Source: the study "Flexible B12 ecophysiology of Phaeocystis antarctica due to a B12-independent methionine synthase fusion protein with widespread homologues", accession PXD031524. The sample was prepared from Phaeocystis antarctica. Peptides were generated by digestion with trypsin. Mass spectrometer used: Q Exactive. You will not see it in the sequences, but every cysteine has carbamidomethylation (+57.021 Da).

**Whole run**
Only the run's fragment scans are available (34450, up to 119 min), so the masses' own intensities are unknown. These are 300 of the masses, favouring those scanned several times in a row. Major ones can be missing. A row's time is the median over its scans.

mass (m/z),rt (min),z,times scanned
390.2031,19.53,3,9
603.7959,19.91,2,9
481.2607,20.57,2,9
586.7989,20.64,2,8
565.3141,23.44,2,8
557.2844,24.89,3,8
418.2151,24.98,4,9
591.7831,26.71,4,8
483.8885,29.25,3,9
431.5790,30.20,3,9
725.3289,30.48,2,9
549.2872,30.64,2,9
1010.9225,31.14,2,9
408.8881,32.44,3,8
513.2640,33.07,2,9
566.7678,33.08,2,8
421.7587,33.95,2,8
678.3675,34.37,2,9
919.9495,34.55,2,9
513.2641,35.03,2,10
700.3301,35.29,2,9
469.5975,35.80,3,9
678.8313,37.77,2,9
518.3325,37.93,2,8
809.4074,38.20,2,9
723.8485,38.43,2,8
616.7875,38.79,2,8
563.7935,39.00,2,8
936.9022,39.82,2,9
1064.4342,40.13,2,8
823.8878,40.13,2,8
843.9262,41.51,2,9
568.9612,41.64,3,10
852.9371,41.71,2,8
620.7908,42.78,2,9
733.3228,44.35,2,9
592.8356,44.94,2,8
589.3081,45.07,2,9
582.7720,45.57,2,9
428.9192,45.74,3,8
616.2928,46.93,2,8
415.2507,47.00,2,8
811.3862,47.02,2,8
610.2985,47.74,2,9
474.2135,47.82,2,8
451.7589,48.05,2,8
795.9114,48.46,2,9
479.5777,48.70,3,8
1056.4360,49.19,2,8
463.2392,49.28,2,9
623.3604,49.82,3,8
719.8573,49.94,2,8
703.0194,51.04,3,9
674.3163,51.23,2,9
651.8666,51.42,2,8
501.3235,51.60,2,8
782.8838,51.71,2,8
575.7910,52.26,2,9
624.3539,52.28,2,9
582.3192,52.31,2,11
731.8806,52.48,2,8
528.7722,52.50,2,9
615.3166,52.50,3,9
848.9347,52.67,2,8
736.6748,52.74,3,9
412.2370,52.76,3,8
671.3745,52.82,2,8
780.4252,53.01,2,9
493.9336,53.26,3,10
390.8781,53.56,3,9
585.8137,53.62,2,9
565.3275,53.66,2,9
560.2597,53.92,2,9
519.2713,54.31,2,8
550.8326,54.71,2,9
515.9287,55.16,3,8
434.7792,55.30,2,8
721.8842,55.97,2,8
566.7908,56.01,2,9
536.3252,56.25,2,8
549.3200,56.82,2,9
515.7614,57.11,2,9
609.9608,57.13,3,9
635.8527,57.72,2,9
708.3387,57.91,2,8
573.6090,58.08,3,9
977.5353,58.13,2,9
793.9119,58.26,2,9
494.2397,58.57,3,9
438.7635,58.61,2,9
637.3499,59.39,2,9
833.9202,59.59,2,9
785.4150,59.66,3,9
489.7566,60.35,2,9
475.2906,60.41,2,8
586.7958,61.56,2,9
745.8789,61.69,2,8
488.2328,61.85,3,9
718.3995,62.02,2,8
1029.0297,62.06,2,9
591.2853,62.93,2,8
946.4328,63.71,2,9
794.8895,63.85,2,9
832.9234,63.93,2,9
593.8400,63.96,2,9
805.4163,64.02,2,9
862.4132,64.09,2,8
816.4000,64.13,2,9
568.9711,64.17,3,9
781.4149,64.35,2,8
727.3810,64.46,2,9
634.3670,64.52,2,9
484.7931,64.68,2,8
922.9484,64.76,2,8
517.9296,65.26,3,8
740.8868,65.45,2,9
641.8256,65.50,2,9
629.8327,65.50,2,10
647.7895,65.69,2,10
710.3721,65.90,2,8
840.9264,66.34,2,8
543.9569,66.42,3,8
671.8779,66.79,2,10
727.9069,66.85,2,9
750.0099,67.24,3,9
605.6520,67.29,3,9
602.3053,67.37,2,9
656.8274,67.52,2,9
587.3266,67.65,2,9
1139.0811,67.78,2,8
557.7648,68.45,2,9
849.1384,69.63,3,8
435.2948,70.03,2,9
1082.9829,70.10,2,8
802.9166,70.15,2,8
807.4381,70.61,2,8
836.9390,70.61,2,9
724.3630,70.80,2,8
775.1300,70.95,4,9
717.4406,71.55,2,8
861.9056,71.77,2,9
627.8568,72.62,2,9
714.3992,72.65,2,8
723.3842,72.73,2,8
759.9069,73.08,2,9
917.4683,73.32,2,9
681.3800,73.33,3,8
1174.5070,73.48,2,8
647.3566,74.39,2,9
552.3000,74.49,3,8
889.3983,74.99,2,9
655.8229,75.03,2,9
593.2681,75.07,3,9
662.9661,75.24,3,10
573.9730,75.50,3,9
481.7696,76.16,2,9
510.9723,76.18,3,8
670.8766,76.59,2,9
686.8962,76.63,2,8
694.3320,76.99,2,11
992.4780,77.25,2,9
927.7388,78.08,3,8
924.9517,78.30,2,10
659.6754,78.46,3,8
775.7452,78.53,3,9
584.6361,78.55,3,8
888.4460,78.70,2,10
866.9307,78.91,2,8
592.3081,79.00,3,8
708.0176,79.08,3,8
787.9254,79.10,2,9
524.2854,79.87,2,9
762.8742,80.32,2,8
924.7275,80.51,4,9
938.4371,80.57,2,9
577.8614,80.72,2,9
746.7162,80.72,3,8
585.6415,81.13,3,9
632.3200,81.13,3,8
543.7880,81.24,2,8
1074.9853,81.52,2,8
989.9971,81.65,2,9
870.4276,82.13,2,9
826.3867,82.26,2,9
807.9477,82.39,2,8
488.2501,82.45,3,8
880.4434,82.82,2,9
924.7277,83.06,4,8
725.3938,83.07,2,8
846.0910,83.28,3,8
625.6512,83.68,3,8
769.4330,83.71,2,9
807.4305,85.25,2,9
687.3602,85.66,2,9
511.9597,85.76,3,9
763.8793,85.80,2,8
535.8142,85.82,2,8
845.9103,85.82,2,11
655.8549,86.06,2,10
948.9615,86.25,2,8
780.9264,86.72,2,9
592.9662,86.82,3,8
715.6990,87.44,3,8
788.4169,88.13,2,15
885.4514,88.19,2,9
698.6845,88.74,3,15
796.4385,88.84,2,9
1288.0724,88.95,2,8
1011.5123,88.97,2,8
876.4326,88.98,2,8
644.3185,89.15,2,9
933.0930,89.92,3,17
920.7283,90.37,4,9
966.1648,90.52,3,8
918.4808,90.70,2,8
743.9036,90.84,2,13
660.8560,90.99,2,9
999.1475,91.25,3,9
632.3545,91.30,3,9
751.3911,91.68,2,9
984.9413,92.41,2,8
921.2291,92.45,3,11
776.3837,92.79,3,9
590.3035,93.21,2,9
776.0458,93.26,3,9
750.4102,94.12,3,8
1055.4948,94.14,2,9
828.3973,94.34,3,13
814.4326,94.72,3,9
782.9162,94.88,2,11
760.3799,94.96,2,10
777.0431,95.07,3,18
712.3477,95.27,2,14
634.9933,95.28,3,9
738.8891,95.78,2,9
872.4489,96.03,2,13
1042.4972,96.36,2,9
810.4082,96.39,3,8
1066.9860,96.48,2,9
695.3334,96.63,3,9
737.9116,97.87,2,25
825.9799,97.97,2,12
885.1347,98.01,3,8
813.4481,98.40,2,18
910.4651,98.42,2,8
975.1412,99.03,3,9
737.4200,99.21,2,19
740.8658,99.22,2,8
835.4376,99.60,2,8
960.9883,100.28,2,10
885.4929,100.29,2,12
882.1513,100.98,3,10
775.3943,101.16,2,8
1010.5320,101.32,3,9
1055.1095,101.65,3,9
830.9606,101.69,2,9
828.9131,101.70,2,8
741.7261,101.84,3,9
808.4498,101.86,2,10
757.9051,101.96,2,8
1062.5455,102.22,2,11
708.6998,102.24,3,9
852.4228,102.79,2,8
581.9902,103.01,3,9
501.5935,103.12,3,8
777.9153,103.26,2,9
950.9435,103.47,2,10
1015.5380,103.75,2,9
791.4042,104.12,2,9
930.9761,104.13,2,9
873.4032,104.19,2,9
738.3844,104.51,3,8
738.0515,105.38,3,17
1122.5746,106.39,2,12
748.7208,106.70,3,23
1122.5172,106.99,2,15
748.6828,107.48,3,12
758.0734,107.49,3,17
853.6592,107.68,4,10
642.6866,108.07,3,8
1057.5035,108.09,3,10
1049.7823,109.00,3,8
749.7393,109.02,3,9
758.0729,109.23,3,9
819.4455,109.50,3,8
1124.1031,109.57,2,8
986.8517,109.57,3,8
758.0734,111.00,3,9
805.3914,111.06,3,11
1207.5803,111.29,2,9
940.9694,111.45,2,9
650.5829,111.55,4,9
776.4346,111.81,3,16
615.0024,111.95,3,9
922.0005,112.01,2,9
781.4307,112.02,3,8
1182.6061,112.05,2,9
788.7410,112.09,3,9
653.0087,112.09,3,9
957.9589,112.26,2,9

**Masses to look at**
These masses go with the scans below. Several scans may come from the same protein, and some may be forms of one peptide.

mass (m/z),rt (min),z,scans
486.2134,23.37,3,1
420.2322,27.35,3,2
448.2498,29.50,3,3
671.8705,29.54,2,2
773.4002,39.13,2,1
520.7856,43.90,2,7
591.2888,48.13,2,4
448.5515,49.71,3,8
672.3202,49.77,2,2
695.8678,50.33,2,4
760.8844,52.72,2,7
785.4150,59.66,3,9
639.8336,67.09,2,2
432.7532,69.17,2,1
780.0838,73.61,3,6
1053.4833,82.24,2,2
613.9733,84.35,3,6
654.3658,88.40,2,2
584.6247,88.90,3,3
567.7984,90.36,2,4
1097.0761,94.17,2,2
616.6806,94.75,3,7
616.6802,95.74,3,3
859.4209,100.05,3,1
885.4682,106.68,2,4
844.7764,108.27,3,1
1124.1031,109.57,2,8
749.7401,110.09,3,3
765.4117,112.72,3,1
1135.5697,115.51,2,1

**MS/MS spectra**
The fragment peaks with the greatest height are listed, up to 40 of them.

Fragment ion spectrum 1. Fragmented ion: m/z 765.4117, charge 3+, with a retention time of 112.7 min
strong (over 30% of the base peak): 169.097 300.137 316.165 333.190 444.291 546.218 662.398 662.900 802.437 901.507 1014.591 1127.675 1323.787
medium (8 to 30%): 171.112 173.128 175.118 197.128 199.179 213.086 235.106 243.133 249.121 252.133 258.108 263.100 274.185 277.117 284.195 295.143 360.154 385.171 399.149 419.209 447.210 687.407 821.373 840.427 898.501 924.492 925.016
Identified fragments: 1323.79 is y12, 662.90 is y12(2+) 13C, 662.40 is y12(2+), 901.51 is y8, 444.29 is y4, 300.14 is b3, 1014.59 is y9, 169.10 is int(PA), 1127.68 is y10, 802.44 is y7, 316.17 is int(PAF), 687.41 is y6, 197.13 is int(PV), 277.12 is int(FE), 175.12 is y1, 171.11 is int(GI), 419.21 is a4, 447.21 is b4, 249.12 is int(TF), 295.14 is int(FF), 274.19 is y2
Sequence: MPAFFETFPVILVDKDGIVR
Assignment confidence: 0.99
From: Photosystem II CP47 reaction center protein (psbB, G9FIA1)

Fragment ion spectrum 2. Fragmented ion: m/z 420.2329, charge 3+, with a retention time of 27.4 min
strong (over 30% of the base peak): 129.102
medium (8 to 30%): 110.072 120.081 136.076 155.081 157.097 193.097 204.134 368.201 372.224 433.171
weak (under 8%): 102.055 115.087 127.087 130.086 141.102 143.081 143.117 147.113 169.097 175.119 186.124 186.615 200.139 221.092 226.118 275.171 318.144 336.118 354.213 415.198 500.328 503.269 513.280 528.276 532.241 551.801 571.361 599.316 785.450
Identified fragments: 129.10 is a2, 372.22 is y4, 136.08 is Imm-Y, 155.08 is int(PG), 433.17 is int(PGYD), 204.13 is y2, 157.10 is b2, 193.10 is int(GY-28), 368.20 is y11(3+), 147.11 is y1, 130.09 is y1-17, 571.36 is y6, 186.62 is y4(2+), 127.09 is int(PG-28), 336.12 is int(GYD), 141.10 is int(PA-28), 200.14 is int(AK), 318.14 is int(PGY), 275.17 is y3, 169.10 is int(PA), 503.27 is y10(2+), 785.45 is y8, 528.28 is b11(2+), 226.12 is int(PAG), 532.24 is int(PGYDV), 186.12 is y2-18, 354.21 is y4-18, 551.80 is y11(2+), 221.09 is int(GY)
Sequence: GVPGYDVAKPAGK
Assignment confidence: 0.99
From: Uncharacterized protein (PANT1444_LOCUS13276, A0A7S0HM88)

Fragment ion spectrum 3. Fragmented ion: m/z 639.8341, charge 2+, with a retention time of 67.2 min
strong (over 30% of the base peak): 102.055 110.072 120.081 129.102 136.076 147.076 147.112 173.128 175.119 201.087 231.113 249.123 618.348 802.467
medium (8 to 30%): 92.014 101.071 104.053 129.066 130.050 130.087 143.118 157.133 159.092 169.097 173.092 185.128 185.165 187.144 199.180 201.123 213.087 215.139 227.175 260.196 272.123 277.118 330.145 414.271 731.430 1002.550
Identified fragments: 120.08 is Imm-F, 129.10 is y1-18, 249.12 is a2, 102.06 is a1, 147.11 is y1, 618.35 is y6, 802.47 is y8, 731.43 is y7, 130.09 is y1-17, 277.12 is b2, 1002.55 is y10, 272.12 is int(AEA), 330.15 is b3-18, 260.20 is y2
Sequence: EFAEALSGDVLK
Assignment confidence: 0.99
From: Clathrin/coatomer adaptor adaptin-like N-terminal domain-containing protein (PANT1444_LOCUS635, A0A7S0H914)

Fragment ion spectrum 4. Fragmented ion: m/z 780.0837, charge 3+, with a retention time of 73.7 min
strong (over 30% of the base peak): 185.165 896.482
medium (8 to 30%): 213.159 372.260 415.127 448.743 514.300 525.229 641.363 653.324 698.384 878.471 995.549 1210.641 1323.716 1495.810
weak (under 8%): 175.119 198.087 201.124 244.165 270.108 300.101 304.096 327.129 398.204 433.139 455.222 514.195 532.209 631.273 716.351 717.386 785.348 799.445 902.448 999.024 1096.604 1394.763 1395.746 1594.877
Identified fragments: 896.48 is y9, 185.17 is a2, 213.16 is b2, 1210.64 is y12, 1495.81 is y15, 698.38 is y7, 525.23 is int(PTGPGD), 1323.72 is y13, 372.26 is y3, 641.36 is y6, 995.55 is y10, 448.74 is y9(2+), 878.47 is y9-18, 244.17 is y2, 433.14 is int(EGMD), 1394.76 is y14, 398.20 is int(PGDK), 1096.60 is y11, 327.13 is int(GPGD), 304.10 is int(GMD), 1594.88 is y16, 999.02 is y20(2+), 270.11 is int(PGD), 201.12 is int(VT)
Sequence: VIEGMDVVTAINTVPTGPGDKPK
Assignment confidence: 0.99
From: Peptidyl-prolyl cis-trans isomerase (PANT1444_LOCUS16962, A0A6T7TC19)

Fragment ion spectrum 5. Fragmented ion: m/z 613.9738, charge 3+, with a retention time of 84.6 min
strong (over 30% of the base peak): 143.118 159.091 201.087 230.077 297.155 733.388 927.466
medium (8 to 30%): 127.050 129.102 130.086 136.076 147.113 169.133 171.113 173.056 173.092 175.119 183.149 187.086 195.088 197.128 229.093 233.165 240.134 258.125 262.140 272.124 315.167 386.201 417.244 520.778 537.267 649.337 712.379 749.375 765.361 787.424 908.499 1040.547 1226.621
Identified fragments: 733.39 is y6, 159.09 is Imm-W, 927.47 is y8, 201.09 is int(AE), 143.12 is int(GI-28), 230.08 is b3, 129.10 is y1-18, 147.11 is y1, 537.27 is y4, 173.06 is b2, 272.12 is int(AEA), 1040.55 is y9, 262.14 is y2, 173.09 is int(AE-28), 258.13 is int(AW), 197.13 is int(PV), 649.34 is y11(2+), 171.11 is int(GI), 749.38 is y13(2+), 130.09 is y1-17, 520.78 is y9(2+), 195.09 is int(GH), 1226.62 is y10, 169.13 is int(PV-28), 187.09 is y3-17(2+)
Sequence: GDGIAEAWLGHPVFQDK
Assignment confidence: 0.99
From: Photosystem II CP47 reaction center protein (psbB, G9FIA1)

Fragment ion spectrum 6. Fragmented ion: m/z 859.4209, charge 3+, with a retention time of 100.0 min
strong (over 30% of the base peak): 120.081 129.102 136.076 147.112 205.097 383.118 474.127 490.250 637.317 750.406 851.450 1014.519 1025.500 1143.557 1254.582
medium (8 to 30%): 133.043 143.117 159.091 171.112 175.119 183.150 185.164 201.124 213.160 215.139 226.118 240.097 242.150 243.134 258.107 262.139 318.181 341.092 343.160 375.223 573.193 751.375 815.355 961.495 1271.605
Identified fragments: none
Sequence: not identified

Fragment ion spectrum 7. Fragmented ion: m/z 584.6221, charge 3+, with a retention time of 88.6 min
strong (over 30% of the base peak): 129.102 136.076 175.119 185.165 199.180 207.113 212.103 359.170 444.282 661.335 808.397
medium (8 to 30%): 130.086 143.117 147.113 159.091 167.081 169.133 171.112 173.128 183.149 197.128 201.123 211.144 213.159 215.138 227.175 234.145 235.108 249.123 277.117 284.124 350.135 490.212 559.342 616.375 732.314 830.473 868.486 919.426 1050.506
Identified fragments: 185.17 is a2, 444.28 is y4, 129.10 is y1-18, 661.34 is y6, 359.17 is int(PNF), 808.40 is y7, 147.11 is y1, 234.15 is y2, 213.16 is b2, 130.09 is y1-17, 490.21 is int(PNFM), 919.43 is y8-17, 732.31 is int(PNFMNQ), 1050.51 is y9
Sequence: VIPNFMNQFGCPLSK
Assignment confidence: 0.90
From: Peptidyl-prolyl cis-trans isomerase (PANT1444_LOCUS16962, A0A6T7TC19)

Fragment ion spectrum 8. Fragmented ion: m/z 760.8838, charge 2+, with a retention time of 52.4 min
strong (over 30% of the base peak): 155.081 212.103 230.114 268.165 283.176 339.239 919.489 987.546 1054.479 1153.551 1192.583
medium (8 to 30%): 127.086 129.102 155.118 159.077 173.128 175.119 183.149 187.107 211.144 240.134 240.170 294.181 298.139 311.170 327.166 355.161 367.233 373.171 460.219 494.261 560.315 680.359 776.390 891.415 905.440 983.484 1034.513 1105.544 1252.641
Identified fragments: 919.49 is y9, 212.10 is b3-18, 230.11 is b3, 1192.58 is y12, 311.17 is b4-18, 240.13 is int(PAA), 1105.54 is y11, 129.10 is y1-18, 1034.51 is y10, 373.17 is int(VSAD), 494.26 is y4, 294.18 is y2, 680.36 is y6, 327.17 is int(PAAS), 355.16 is int(ADPA)
Sequence: AGTVSADPAASVAEFK
Assignment confidence: 0.99
From: Ribosomal protein (PANT1444_LOCUS6921, A0A7S0EE90)
Probably mixed in: GPLVVYDTDNGITR (2+), giving 155.08 is b2, 175.12 is y1, 268.17 is b3, 367.23 is b4, 560.32 is y5, 776.39 is y7, 891.42 is y8, 1054.48 is y9, 1153.55 is y10

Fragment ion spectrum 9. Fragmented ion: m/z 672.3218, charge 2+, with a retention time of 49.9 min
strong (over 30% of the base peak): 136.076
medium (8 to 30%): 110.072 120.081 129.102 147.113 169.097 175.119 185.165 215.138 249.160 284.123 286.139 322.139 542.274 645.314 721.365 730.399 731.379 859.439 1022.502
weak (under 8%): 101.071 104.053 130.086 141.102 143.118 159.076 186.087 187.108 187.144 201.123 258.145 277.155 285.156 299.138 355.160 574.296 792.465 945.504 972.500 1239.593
Identified fragments: 136.08 is Imm-Y, 175.12 is y1, 730.40 is y6, 120.08 is Imm-F, 110.07 is Imm-H, 859.44 is y7, 1022.50 is y8, 322.14 is b3, 215.14 is int(LT), 187.14 is int(LT-28), 159.08 is b2
Sequence: TGYYEGLTFHR
Assignment confidence: 0.99
From: Peptidyl-prolyl cis-trans isomerase (PANT1444_LOCUS16962, A0A6T7TC19)

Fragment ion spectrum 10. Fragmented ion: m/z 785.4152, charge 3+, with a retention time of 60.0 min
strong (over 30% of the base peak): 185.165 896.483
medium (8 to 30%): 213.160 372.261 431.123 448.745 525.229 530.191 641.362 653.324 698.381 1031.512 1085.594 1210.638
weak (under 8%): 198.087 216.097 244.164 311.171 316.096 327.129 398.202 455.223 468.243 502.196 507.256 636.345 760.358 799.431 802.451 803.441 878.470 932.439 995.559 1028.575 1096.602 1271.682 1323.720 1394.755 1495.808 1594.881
Against scan 4, the neutral mass is about 15.99 Da heavier. Recurring here: scan 4's y9(2+), y10, y11, y12, y13, y14, y15 and y16.
Identified fragments: 896.48 is y9, 185.17 is a2, 213.16 is b2, 698.38 is y7, 1210.64 is y12, 448.75 is y9(2+), 372.26 is y3, 525.23 is int(PTGPGD), 641.36 is y6, 1031.51 is b10, 1495.81 is y15, 398.20 is int(PGDK), 878.47 is y9-18, 198.09 is int(NT-18), 1096.60 is y11, 995.56 is y10, 327.13 is int(GPGD), 1323.72 is y13, 760.36 is b7, 1394.76 is y14, 244.16 is y2, 799.43 is y8, 216.10 is int(NT), 1594.88 is y16
Sequence: VIEGM[Oxidation]DVVTAINTVPTGPGDKPK
Assignment confidence: 0.99
From: Peptidyl-prolyl cis-trans isomerase (PANT1444_LOCUS16962, A0A6T7TC19)

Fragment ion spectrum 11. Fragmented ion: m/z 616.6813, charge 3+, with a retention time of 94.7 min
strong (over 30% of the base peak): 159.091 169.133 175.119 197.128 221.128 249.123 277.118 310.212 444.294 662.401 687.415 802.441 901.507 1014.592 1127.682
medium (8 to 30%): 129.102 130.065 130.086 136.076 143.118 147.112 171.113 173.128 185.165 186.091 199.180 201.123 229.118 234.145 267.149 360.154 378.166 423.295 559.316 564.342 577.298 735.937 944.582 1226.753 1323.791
Against scan 1, this peptide measures about 446.19 Da lighter. Shared peaks include scan 1's y4, y6, y7, y8, y9, y10, y12 and y12(2+).
Identified fragments: 249.12 is a2, 197.13 is int(PV), 1014.59 is y9, 662.40 is y12(2+), 277.12 is b2, 901.51 is y8, 169.13 is int(PV-28), 802.44 is y7, 444.29 is y4, 310.21 is int(PVI), 687.42 is y6, 175.12 is y1, 1127.68 is y10, 564.34 is y10(2+), 360.15 is b3-18, 1323.79 is y12, 423.30 is int(PVIL), 1226.75 is y11, 378.17 is b3, 559.32 is y5, 143.12 is int(GI-28), 735.94 is y13(2+), 171.11 is int(GI)
Sequence: FETFPVILVDKDGIVR
Assignment confidence: 0.99
From: Photosystem II CP47 reaction center protein (psbB, G9FIA1)

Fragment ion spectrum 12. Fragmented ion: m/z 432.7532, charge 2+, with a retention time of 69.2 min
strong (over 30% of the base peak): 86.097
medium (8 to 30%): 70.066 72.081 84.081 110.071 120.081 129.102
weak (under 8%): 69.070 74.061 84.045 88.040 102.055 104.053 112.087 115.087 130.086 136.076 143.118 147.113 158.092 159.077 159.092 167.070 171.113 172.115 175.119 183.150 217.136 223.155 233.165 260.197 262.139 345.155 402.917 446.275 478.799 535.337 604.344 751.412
Identified fragments: 86.10 is Imm-L/I, 120.08 is Imm-F, 129.10 is y1-18, 84.08 is Imm-K-17, 159.09 is Imm-W, 233.17 is a2, 147.11 is y1, 604.34 is y5, 130.09 is y1-17, 260.20 is y2, 345.16 is int(SAW), 751.41 is y6, 159.08 is int(SA), 446.28 is y3
Sequence: IFSAWLK
Assignment confidence: 0.85
Other candidates: something else, 0.15
From: Arp2/3 complex 41 kDa subunit (PANT1444_LOCUS10809, A0A7S0EMR3)

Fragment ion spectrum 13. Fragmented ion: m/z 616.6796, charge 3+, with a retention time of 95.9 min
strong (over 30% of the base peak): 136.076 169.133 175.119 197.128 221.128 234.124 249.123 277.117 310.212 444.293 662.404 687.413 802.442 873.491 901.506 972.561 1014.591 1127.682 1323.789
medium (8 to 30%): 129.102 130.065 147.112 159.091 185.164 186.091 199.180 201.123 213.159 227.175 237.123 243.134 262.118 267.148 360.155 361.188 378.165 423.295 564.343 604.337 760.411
Same precursor as scan 11. Recurring here: that scan's y6, y7, y8, y9, y10, y10(2+), y12 and y12(2+).
Identified fragments: 249.12 is a2, 662.40 is y12(2+), 197.13 is int(PV), 1014.59 is y9, 169.13 is int(PV-28), 802.44 is y7, 901.51 is y8, 277.12 is b2, 310.21 is int(PVI), 444.29 is y4, 1127.68 is y10, 687.41 is y6, 175.12 is y1, 1323.79 is y12, 564.34 is y10(2+), 360.16 is b3-18, 423.30 is int(PVIL), 199.18 is int(IL-28), 185.16 is int(VI-28), 227.18 is int(IL), 213.16 is int(VI), 378.17 is b3
Sequence: FETFPVILVDKDGIVR
Assignment confidence: 0.99
From: Photosystem II CP47 reaction center protein (psbB, G9FIA1)

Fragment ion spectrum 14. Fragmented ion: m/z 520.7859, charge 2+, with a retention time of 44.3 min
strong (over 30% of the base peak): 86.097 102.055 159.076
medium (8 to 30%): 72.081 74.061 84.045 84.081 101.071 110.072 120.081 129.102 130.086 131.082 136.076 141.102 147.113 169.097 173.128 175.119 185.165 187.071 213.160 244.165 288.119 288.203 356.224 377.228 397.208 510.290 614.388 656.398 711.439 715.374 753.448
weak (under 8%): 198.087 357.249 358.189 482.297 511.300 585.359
Identified fragments: 86.10 is Imm-L/I, 159.08 is b2, 102.06 is Imm-E, 397.21 is int(PALD), 129.10 is y1-18, 74.06 is a1, 244.17 is y2, 753.45 is y7, 84.05 is Imm-E-18, 377.23 is y7(2+), 147.11 is y1, 84.08 is Imm-K-17, 131.08 is a2, 169.10 is int(PA), 187.07 is int(GE), 130.09 is y1-17, 510.29 is int(PALDL), 656.40 is y6, 288.12 is b3, 141.10 is int(PA-28), 585.36 is y5, 357.25 is y3
Sequence: TGEPALDLPK
Assignment confidence: 0.99
From: Photosystem II CP47 reaction center protein (psbB, G9FIA1)

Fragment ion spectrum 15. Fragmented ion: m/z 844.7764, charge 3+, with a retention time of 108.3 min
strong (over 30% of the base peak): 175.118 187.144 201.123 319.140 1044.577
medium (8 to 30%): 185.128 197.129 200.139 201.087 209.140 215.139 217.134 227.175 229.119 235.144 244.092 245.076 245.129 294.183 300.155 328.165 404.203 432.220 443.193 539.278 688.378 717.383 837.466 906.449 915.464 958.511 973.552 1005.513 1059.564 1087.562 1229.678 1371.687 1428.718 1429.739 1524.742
Identified fragments: 319.14 is b3, 1428.72 is y13, 958.51 is y8, 432.22 is b4, 1371.69 is y12, 1005.51 is b9, 717.38 is y6, 1087.56 is b10-17, 1059.56 is y9
Sequence: NGFILDPFTVGPTNTLQDLDNIK
Assignment confidence: 0.90
From: Inosine-5'-monophosphate dehydrogenase (PANT1444_LOCUS21979, A0A7S0I6D9)

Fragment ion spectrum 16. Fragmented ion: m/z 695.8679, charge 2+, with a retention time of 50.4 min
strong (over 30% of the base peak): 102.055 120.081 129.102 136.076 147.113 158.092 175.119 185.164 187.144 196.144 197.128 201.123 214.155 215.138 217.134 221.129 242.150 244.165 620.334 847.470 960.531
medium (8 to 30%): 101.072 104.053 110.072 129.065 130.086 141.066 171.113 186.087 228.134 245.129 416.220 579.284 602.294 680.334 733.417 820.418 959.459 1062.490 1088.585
Identified fragments: 129.10 is y1-18, 214.16 is a2, 147.11 is y1, 242.15 is b2, 102.06 is Imm-E, 101.07 is a1, 820.42 is y8, 130.09 is y1-17, 104.05 is Imm-M
Sequence: QIVTEEGAATLMK
Assignment confidence: 0.90
From: Mitochondrial carrier protein (PANT1444_LOCUS5115, A0A7S0E9M4)

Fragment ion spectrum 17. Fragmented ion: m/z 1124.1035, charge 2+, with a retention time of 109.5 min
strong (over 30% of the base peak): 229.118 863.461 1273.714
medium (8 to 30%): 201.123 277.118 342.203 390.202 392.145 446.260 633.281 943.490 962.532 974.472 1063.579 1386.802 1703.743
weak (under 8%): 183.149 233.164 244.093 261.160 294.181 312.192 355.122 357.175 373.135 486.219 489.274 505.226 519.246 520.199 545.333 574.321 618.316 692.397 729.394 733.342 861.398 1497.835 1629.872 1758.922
Identified fragments: 1273.71 is y12, 863.46 is y8, 229.12 is b2, 342.20 is b3, 1063.58 is y10, 277.12 is int(FE), 1386.80 is y13, 446.26 is y4, 962.53 is y9, 974.47 is b8, 201.12 is a2, 392.15 is int(FED), 390.20 is int(ELF), 505.23 is int(LFED), 373.14 is int(EDQ), 233.16 is int(LF-28), 545.33 is y5, 261.16 is int(LF), 861.40 is b7, 692.40 is y6, 618.32 is b5, 733.34 is b6, 1629.87 is y15, 244.09 is int(DQ), 357.18 is int(DQL), 355.12 is int(EDQ-18), 489.27 is b4, 519.25 is int(ELFE), 1497.84 is y14-17, 294.18 is int(PIT-18), 312.19 is int(PIT), 1758.92 is y16, 486.22 is int(EDQL)
Sequence: VELFEDQLPITVGNFVDLAK
Assignment confidence: 0.99
From: Peptidyl-prolyl cis-trans isomerase (PANT1444_LOCUS16962, A0A6T7TC19)

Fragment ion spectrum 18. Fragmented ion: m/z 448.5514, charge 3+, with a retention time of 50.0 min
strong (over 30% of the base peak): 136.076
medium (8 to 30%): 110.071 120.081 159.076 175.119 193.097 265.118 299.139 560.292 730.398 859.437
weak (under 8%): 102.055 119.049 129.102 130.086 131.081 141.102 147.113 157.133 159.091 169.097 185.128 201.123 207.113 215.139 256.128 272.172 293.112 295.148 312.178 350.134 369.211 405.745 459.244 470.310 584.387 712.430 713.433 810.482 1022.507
The same neutral mass as scan 9, in a different charge state and at about the same time. The peaks in common include that scan's b2, y1, y6, y7 and y8.
Identified fragments: 136.08 is Imm-Y, 175.12 is y1, 730.40 is y6, 120.08 is Imm-F, 560.29 is y4, 859.44 is y7, 110.07 is Imm-H, 265.12 is int(YE-28), 159.08 is b2, 131.08 is a2, 312.18 is y2, 459.24 is y3, 293.11 is int(YE), 102.06 is Imm-E, 350.13 is int(YEG), 1022.51 is y8, 215.14 is int(LT), 295.15 is y2-17
Sequence: TGYYEGLTFHR
Assignment confidence: 0.99
From: Peptidyl-prolyl cis-trans isomerase (PANT1444_LOCUS16962, A0A6T7TC19)

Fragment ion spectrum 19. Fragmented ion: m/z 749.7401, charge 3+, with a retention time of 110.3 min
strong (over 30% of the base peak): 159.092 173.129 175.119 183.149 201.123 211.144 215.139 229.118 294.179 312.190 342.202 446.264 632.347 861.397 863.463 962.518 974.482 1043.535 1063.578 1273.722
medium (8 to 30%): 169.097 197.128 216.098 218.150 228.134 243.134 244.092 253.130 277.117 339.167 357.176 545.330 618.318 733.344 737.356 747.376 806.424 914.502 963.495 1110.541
Same neutral mass as scan 17, in a different charge state. Recurring here: scan 17's b7, b8, y4, y5, y8, y9, y10 and y12.
Identified fragments: 229.12 is b2, 863.46 is y8, 201.12 is a2, 183.15 is int(LP-28), 1063.58 is y10, 446.26 is y4, 294.18 is int(PIT-18), 974.48 is b8, 211.14 is int(LP), 962.52 is y9, 215.14 is int(IT), 861.40 is b7, 1273.72 is y12, 342.20 is b3, 312.19 is int(PIT), 244.09 is int(DQ), 197.13 is int(IT-18), 545.33 is y5, 733.34 is b6, 277.12 is int(FE), 218.15 is y2, 618.32 is b5, 357.18 is int(DQL), 243.13 is int(EL), 216.10 is int(DQ-28)
Sequence: VELFEDQLPITVGNFVDLAK
Assignment confidence: 0.90
From: Peptidyl-prolyl cis-trans isomerase (PANT1444_LOCUS16962, A0A6T7TC19)

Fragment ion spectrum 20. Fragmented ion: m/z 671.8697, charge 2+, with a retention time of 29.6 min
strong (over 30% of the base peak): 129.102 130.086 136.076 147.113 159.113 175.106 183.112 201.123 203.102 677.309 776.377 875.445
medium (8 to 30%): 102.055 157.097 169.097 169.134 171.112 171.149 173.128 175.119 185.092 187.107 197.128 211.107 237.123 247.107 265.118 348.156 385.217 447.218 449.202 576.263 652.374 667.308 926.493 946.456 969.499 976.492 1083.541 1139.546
Identified fragments: 130.09 is y1-17, 129.10 is y1-18, 147.11 is y1, 969.50 is b9, 1083.54 is b10, 385.22 is b3, 652.37 is b6
Sequence: LRDPAVTTDNLK
Assignment confidence: 0.90
From: Alanine--glyoxylate transaminase (PANT1444_LOCUS4052, A0A7S0E6F2)

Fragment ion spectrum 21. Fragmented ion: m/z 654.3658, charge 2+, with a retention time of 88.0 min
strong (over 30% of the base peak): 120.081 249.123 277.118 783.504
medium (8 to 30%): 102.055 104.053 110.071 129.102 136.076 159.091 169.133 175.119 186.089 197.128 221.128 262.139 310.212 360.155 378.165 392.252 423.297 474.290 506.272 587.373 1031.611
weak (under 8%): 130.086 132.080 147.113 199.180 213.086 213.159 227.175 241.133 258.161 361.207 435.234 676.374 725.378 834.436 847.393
Compared with scan 13, this peptide measures about 540.30 Da lighter. Shared peaks include that scan's b2 and b3. Shifted by that mass: that scan's y6 to 147.11 (y1 here), y7 to 262.14 (y2 here), y8 to 361.21 (y3 here), y9 to 474.29 (y4 here), y10 to 587.37 (y5 here).
Identified fragments: 120.08 is Imm-F, 249.12 is a2, 277.12 is b2, 360.16 is b3-18, 129.10 is y1-18, 310.21 is int(PVI), 197.13 is int(PV), 423.30 is int(PVIL), 474.29 is y4, 262.14 is y2, 1031.61 is y9, 378.17 is b3, 102.06 is Imm-E, 587.37 is y5, 392.25 is y7(2+), 169.13 is int(PV-28), 147.11 is y1, 227.18 is int(IL), 361.21 is y3, 834.44 is b7, 130.09 is y1-17, 199.18 is int(IL-28), 213.16 is int(VI)
Sequence: FETFPVILVDK
Assignment confidence: 0.99
From: Photosystem II CP47 reaction center protein (psbB, G9FIA1)

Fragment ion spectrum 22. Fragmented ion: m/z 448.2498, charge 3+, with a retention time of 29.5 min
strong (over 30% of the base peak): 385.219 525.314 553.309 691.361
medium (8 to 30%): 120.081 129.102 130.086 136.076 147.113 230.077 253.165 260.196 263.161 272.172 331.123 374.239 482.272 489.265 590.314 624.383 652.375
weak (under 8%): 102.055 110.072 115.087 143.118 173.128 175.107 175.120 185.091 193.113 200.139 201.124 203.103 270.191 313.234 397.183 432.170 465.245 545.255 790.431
Same neutral mass as scan 20, at another charge and at about the same time. Recurring here: scan 20's b3, b6 and y1.
Identified fragments: 553.31 is b5, 525.31 is a5, 385.22 is b3, 691.36 is y6, 129.10 is y1-18, 590.31 is y5, 130.09 is y1-17, 147.11 is y1, 624.38 is a6, 652.38 is b6, 482.27 is b4, 489.27 is y4, 374.24 is y3, 331.12 is int(TDN), 253.17 is b2-17, 230.08 is int(DN), 260.20 is y2, 790.43 is y7, 432.17 is int(TTDN), 270.19 is b2, 203.10 is int(TT), 193.11 is b3(2+), 173.13 is int(VT-28), 201.12 is int(VT), 465.25 is b4-17, 175.11 is int(TT-28), 185.09 is int(TT-18)
Sequence: LRDPAVTTDNLK
Assignment confidence: 0.99
From: Alanine--glyoxylate transaminase (PANT1444_LOCUS4052, A0A7S0E6F2)

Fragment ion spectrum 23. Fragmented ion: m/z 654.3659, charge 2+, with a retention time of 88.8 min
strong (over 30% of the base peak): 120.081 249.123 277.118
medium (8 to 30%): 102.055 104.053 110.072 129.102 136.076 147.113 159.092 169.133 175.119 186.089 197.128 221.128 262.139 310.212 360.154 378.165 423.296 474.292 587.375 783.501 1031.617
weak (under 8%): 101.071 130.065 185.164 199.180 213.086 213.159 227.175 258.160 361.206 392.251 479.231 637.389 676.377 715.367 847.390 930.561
The same precursor as scan 21. The peaks in common include scan 21's b3, y1, y2, y3, y4, y5, y7(2+) and y9.
Identified fragments: 120.08 is Imm-F, 249.12 is a2, 277.12 is b2, 783.50 is y7, 129.10 is y1-18, 197.13 is int(PV), 360.15 is b3-18, 310.21 is int(PVI), 423.30 is int(PVIL), 474.29 is y4, 378.17 is b3, 169.13 is int(PV-28), 1031.62 is y9, 147.11 is y1, 102.06 is Imm-E, 262.14 is y2, 587.38 is y5, 199.18 is int(IL-28), 930.56 is y8, 392.25 is y7(2+), 361.21 is y3, 227.18 is int(IL), 185.16 is int(VI-28), 213.16 is int(VI), 637.39 is int(PVILVD)
Sequence: FETFPVILVDK
Assignment confidence: 0.99
From: Photosystem II CP47 reaction center protein (psbB, G9FIA1)

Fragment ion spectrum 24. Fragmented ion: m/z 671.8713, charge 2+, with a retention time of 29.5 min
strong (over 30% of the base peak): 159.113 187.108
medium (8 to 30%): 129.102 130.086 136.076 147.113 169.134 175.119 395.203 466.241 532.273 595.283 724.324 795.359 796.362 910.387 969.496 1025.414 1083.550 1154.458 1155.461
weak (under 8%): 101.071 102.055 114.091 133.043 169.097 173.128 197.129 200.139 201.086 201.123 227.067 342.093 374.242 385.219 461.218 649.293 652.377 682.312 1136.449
The same neutral mass as scan 22, in a different charge state and at about the same time. Recurring here: scan 22's b3, b6, y1 and y3.
Identified fragments: 129.10 is y1-18, 147.11 is y1, 969.50 is b9, 130.09 is y1-17, 1083.55 is b10, 652.38 is b6, 385.22 is b3, 374.24 is y3
Sequence: LRDPAVTTDNLK
Assignment confidence: 0.90
From: Alanine--glyoxylate transaminase (PANT1444_LOCUS4052, A0A7S0E6F2)

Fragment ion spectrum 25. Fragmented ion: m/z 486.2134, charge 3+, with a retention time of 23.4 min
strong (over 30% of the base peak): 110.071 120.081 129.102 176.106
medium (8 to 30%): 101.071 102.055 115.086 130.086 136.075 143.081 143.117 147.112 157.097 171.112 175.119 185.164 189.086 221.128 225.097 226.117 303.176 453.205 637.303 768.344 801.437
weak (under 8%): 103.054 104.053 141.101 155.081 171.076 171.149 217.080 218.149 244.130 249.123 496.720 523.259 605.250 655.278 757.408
Identified fragments: 120.08 is Imm-F, 110.07 is Imm-H, 136.08 is Imm-Y, 175.12 is y1, 768.34 is y6, 221.13 is a2, 637.30 is y5, 453.21 is y7(2+), 102.06 is Imm-E, 101.07 is Imm-Q, 303.18 is y2, 225.10 is int(SH), 189.09 is int(TS), 496.72 is y8(2+), 249.12 is b2, 217.08 is int(SE), 171.08 is int(TS-18), 523.26 is y4, 104.05 is Imm-M, 655.28 is y11(2+)
Sequence: FTSESHMNGYQR
Assignment confidence: 0.99
From: Clathrin/coatomer adaptor adaptin-like N-terminal domain-containing protein (PANT1444_LOCUS635, A0A7S0H914)

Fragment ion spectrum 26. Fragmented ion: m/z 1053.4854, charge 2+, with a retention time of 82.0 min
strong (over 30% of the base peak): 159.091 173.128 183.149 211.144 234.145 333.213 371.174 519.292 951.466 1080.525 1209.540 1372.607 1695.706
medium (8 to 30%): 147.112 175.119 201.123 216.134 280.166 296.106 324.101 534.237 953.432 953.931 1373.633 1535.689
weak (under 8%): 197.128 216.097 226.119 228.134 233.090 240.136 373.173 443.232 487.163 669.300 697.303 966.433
Identified fragments: 183.15 is int(PI-28), 371.17 is int(PIC), 211.14 is int(PI), 1372.61 is y11, 951.47 is y8, 519.29 is y4, 1209.54 is y10, 234.15 is y2, 173.13 is a2, 1695.71 is y13, 159.09 is Imm-W, 333.21 is y3, 1535.69 is y12, 296.11 is int(CY-28), 324.10 is int(CY), 201.12 is b2, 147.11 is y1, 534.24 is int(PICY), 953.93 is y15(2+) 13C, 280.17 is b3-18, 953.43 is y15(2+), 216.13 is y2-18, 697.30 is int(PICYY), 487.16 is int(CYY), 197.13 is int(VP)
Sequence: TVPICYYEEGNNFWVSK
Assignment confidence: 0.99
From: Arp2/3 complex 41 kDa subunit (PANT1444_LOCUS10809, A0A7S0EMR3)

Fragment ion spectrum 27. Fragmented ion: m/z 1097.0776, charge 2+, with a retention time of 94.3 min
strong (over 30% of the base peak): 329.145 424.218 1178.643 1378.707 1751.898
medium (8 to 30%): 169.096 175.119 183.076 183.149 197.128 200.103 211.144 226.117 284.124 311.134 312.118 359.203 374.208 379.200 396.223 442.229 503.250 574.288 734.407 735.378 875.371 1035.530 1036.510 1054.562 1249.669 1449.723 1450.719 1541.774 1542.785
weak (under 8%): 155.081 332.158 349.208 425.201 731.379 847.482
Identified fragments: 329.15 is b3, 1178.64 is y11, 1751.90 is y16, 1378.71 is y13, 424.22 is b4-18, 200.10 is b2, 503.25 is int(PLYE), 1249.67 is y12, 574.29 is int(PLYEA), 311.13 is b3-18, 211.14 is int(LP), 312.12 is b3-17, 374.21 is int(PLY), 442.23 is b4, 1541.77 is y14, 183.15 is int(LP-28), 734.41 is y7, 169.10 is int(AP), 183.08 is b2-17, 425.20 is b4-17, 847.48 is y8, 332.16 is int(PAY), 349.21 is y3
Sequence: QAELPLYEAPAYLSAQVTTK
Assignment confidence: 0.99
From: Uncharacterized protein (PANT1444_LOCUS8816, A0A7S0EHE9)

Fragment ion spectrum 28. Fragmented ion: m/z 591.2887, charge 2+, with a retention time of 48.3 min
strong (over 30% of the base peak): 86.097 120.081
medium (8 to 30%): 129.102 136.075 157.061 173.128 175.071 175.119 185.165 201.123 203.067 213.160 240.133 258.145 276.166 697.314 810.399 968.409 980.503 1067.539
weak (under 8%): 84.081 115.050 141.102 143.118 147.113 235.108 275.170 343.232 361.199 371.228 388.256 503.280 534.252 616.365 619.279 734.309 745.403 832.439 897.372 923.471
Identified fragments: 86.10 is Imm-L/I, 120.08 is Imm-F, 258.15 is y2-17, 129.10 is y1-18, 203.07 is b2, 175.07 is a2, 832.44 is y7, 235.11 is int(FS), 371.23 is y3-17, 616.37 is y5, 503.28 is y4, 84.08 is Imm-K-17, 745.40 is y6, 388.26 is y3, 147.11 is y1, 275.17 is y2
Sequence: SDFSEIDLQK
Assignment confidence: 0.99
From: Ribosomal protein (PANT1444_LOCUS6921, A0A7S0EE90)
Probably mixed in: ISGLIYEETR (2+), giving 175.12 is y1, 201.12 is b2, 276.17 is y2, 534.25 is y4, 697.31 is y5, 810.40 is y6, 980.50 is y8, 1067.54 is y9

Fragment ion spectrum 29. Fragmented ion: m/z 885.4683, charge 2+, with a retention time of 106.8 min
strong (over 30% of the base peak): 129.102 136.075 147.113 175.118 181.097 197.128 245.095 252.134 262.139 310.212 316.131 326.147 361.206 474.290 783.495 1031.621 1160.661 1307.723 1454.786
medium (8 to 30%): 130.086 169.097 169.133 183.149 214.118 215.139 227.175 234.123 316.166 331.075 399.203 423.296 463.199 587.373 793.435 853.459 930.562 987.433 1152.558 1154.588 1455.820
Against scan 23, the neutral mass is about 462.20 Da heavier. The peaks in common include scan 23's y1, y2, y3, y4, y5, y7, y8 and y9.
Identified fragments: 245.10 is b2, 316.13 is b3, 252.13 is b3-64, 181.10 is b2-64, 783.50 is y7, 1307.72 is y11, 262.14 is y2, 474.29 is y4, 197.13 is int(PV), 1160.66 is y10, 1031.62 is y9, 129.10 is y1-18, 310.21 is int(PVI), 1454.79 is y12, 361.21 is y3, 147.11 is y1, 587.37 is y5, 423.30 is int(PVIL), 169.10 is int(PA), 930.56 is y8, 316.17 is int(PAF), 463.20 is b4, 169.13 is int(PV-28), 130.09 is y1-17, 987.43 is b8, 227.18 is int(IL), 853.46 is p-64(2+), 399.20 is b4-64
Sequence: M[Oxidation]PAFFETFPVILVDK
Assignment confidence: 0.90
From: Photosystem II CP47 reaction center protein (psbB, G9FIA1)

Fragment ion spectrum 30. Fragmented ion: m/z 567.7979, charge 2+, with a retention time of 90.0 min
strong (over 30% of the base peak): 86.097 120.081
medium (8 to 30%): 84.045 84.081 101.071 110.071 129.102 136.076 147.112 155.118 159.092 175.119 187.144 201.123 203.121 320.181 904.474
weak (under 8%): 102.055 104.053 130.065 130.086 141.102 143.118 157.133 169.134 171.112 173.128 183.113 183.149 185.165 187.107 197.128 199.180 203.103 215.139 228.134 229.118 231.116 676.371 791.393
Identified fragments: 86.10 is Imm-L/I, 203.12 is a2, 84.08 is Imm-K-17, 129.10 is y1-18, 147.11 is y1, 904.47 is y8, 104.05 is Imm-M, 231.12 is b2, 130.09 is y1-17, 676.37 is y6, 791.39 is y7
Sequence: VMLDIGDMLK
Assignment confidence: 0.90
From: Alanine--glyoxylate transaminase (PANT1444_LOCUS4052, A0A7S0E6F2)

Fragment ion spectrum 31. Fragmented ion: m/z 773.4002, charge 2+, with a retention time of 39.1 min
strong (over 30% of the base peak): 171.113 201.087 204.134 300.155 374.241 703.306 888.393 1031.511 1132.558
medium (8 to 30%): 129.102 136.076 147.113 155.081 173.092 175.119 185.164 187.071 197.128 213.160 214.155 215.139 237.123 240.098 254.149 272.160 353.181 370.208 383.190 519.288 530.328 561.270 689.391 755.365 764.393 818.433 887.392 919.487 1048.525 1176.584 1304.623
Identified fragments: 300.16 is int(EGL), 689.39 is y7, 764.39 is p-18(2+), 919.49 is y9, 175.12 is y1, 272.16 is int(LAS), 1048.53 is y10, 353.18 is b3-17, 1176.58 is y11, 214.16 is a2, 370.21 is b3, 254.15 is int(LAS-18), 818.43 is y8, 519.29 is y5
Sequence: QLQQETEGLASVSR
Assignment confidence: 0.99
From: cGMP-dependent protein kinase (PANT1444_LOCUS20071, A0A7S0I3B5)

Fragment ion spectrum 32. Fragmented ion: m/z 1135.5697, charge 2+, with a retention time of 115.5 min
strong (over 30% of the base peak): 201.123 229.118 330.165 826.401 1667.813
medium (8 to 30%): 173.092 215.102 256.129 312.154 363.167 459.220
Identified fragments: 1667.81 is y15, 826.40 is y7, 201.12 is int(EV-28), 229.12 is int(EV), 215.10 is b2
Sequence: DVFAGIGSEVLEQVEFGAFQK
Assignment confidence: 0.60
Other candidates: something else, 0.40
From: Photosystem II CP47 reaction center protein (psbB, G9FIA1), if the peptide is right

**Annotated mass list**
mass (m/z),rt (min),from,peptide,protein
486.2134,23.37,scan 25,FTSESHMNGYQR,Clathrin/coatomer adaptor adaptin-like N-terminal domain-containing protein (A0A7S0H914)
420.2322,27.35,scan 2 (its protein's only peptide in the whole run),GVPGYDVAKPAGK,Uncharacterized protein (A0A7S0HM88) (rests on one peptide)
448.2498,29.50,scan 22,LRDPAVTTDNLK,Alanine--glyoxylate transaminase (A0A7S0E6F2)
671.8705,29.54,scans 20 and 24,LRDPAVTTDNLK,Alanine--glyoxylate transaminase (A0A7S0E6F2)
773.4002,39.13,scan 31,QLQQETEGLASVSR,cGMP-dependent protein kinase (A0A7S0I3B5)
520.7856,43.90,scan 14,TGEPALDLPK,psbB
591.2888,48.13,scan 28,SDFSEIDLQK,Ribosomal protein (A0A7S0EE90)
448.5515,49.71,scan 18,TGYYEGLTFHR,Peptidyl-prolyl cis-trans isomerase (A0A6T7TC19)
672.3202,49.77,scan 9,TGYYEGLTFHR,Peptidyl-prolyl cis-trans isomerase (A0A6T7TC19)
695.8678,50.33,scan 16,QIVTEEGAATLMK,Mitochondrial carrier protein (A0A7S0E9M4)
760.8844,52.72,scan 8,AGTVSADPAASVAEFK,Ribosomal protein (A0A7S0EE90)
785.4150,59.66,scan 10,VIEGM[Oxidation]DVVTAINTVPTGPGDKPK,Peptidyl-prolyl cis-trans isomerase (A0A6T7TC19)
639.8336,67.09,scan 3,EFAEALSGDVLK,Clathrin/coatomer adaptor adaptin-like N-terminal domain-containing protein (A0A7S0H914)
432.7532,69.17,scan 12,IFSAWLK,Arp2/3 complex 41 kDa subunit (A0A7S0EMR3)
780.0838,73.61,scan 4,VIEGMDVVTAINTVPTGPGDKPK,Peptidyl-prolyl cis-trans isomerase (A0A6T7TC19)
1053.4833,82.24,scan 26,TVPICYYEEGNNFWVSK,Arp2/3 complex 41 kDa subunit (A0A7S0EMR3)
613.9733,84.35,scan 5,GDGIAEAWLGHPVFQDK,psbB
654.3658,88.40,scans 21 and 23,FETFPVILVDK,psbB
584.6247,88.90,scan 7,VIPNFMNQFGCPLSK,Peptidyl-prolyl cis-trans isomerase (A0A6T7TC19)
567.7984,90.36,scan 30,VMLDIGDMLK,Alanine--glyoxylate transaminase (A0A7S0E6F2)
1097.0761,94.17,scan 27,QAELPLYEAPAYLSAQVTTK,Uncharacterized protein (A0A7S0EHE9)
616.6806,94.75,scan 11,FETFPVILVDKDGIVR,psbB
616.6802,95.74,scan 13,FETFPVILVDKDGIVR,psbB
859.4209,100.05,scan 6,unassigned,-
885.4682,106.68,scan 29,M[Oxidation]PAFFETFPVILVDK,psbB
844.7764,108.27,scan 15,NGFILDPFTVGPTNTLQDLDNIK,Inosine-5'-monophosphate dehydrogenase (A0A7S0I6D9)
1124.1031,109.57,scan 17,VELFEDQLPITVGNFVDLAK,Peptidyl-prolyl cis-trans isomerase (A0A6T7TC19)
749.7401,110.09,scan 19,VELFEDQLPITVGNFVDLAK,Peptidyl-prolyl cis-trans isomerase (A0A6T7TC19)
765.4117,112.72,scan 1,MPAFFETFPVILVDKDGIVR,psbB
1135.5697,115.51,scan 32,DVFAGIGSEVLEQVEFGAFQK (uncertain),"psbB, if the peptide is right"

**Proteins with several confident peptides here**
- Scans 1, 5, 11, 13, 14, 21, 23 and 29: 6 peptides of Photosystem II CP47 reaction center protein (psbB, G9FIA1). These scans cover residues 128-137, 333-349 and 359-378 of its 509 residues. Scan 32 may belong here too.
- Scans 3 and 25: 2 peptides of Clathrin/coatomer adaptor adaptin-like N-terminal domain-containing protein (PANT1444_LOCUS635, A0A7S0H914). These scans cover residues 37-48 and 135-146 of its 629 residues.
- Scans 4, 7, 9, 10, 17, 18 and 19: 4 peptides of Peptidyl-prolyl cis-trans isomerase (PANT1444_LOCUS16962, A0A6T7TC19). These scans cover residues 49-94 and 185-207 of its 218 residues.
- Scans 8 and 28: 2 peptides of Ribosomal protein (PANT1444_LOCUS6921, A0A7S0EE90). These scans cover residues 178-193 and 214-223 of its 272 residues.
- Scans 12 and 26: 2 peptides of Arp2/3 complex 41 kDa subunit (PANT1444_LOCUS10809, A0A7S0EMR3). These scans cover residues 142-158 and 190-196 of its 395 residues.
- Scans 20, 22, 24 and 30: 2 peptides of Alanine--glyoxylate transaminase (PANT1444_LOCUS4052, A0A7S0E6F2). These scans cover residues 84-93 and 407-418 of its 436 residues.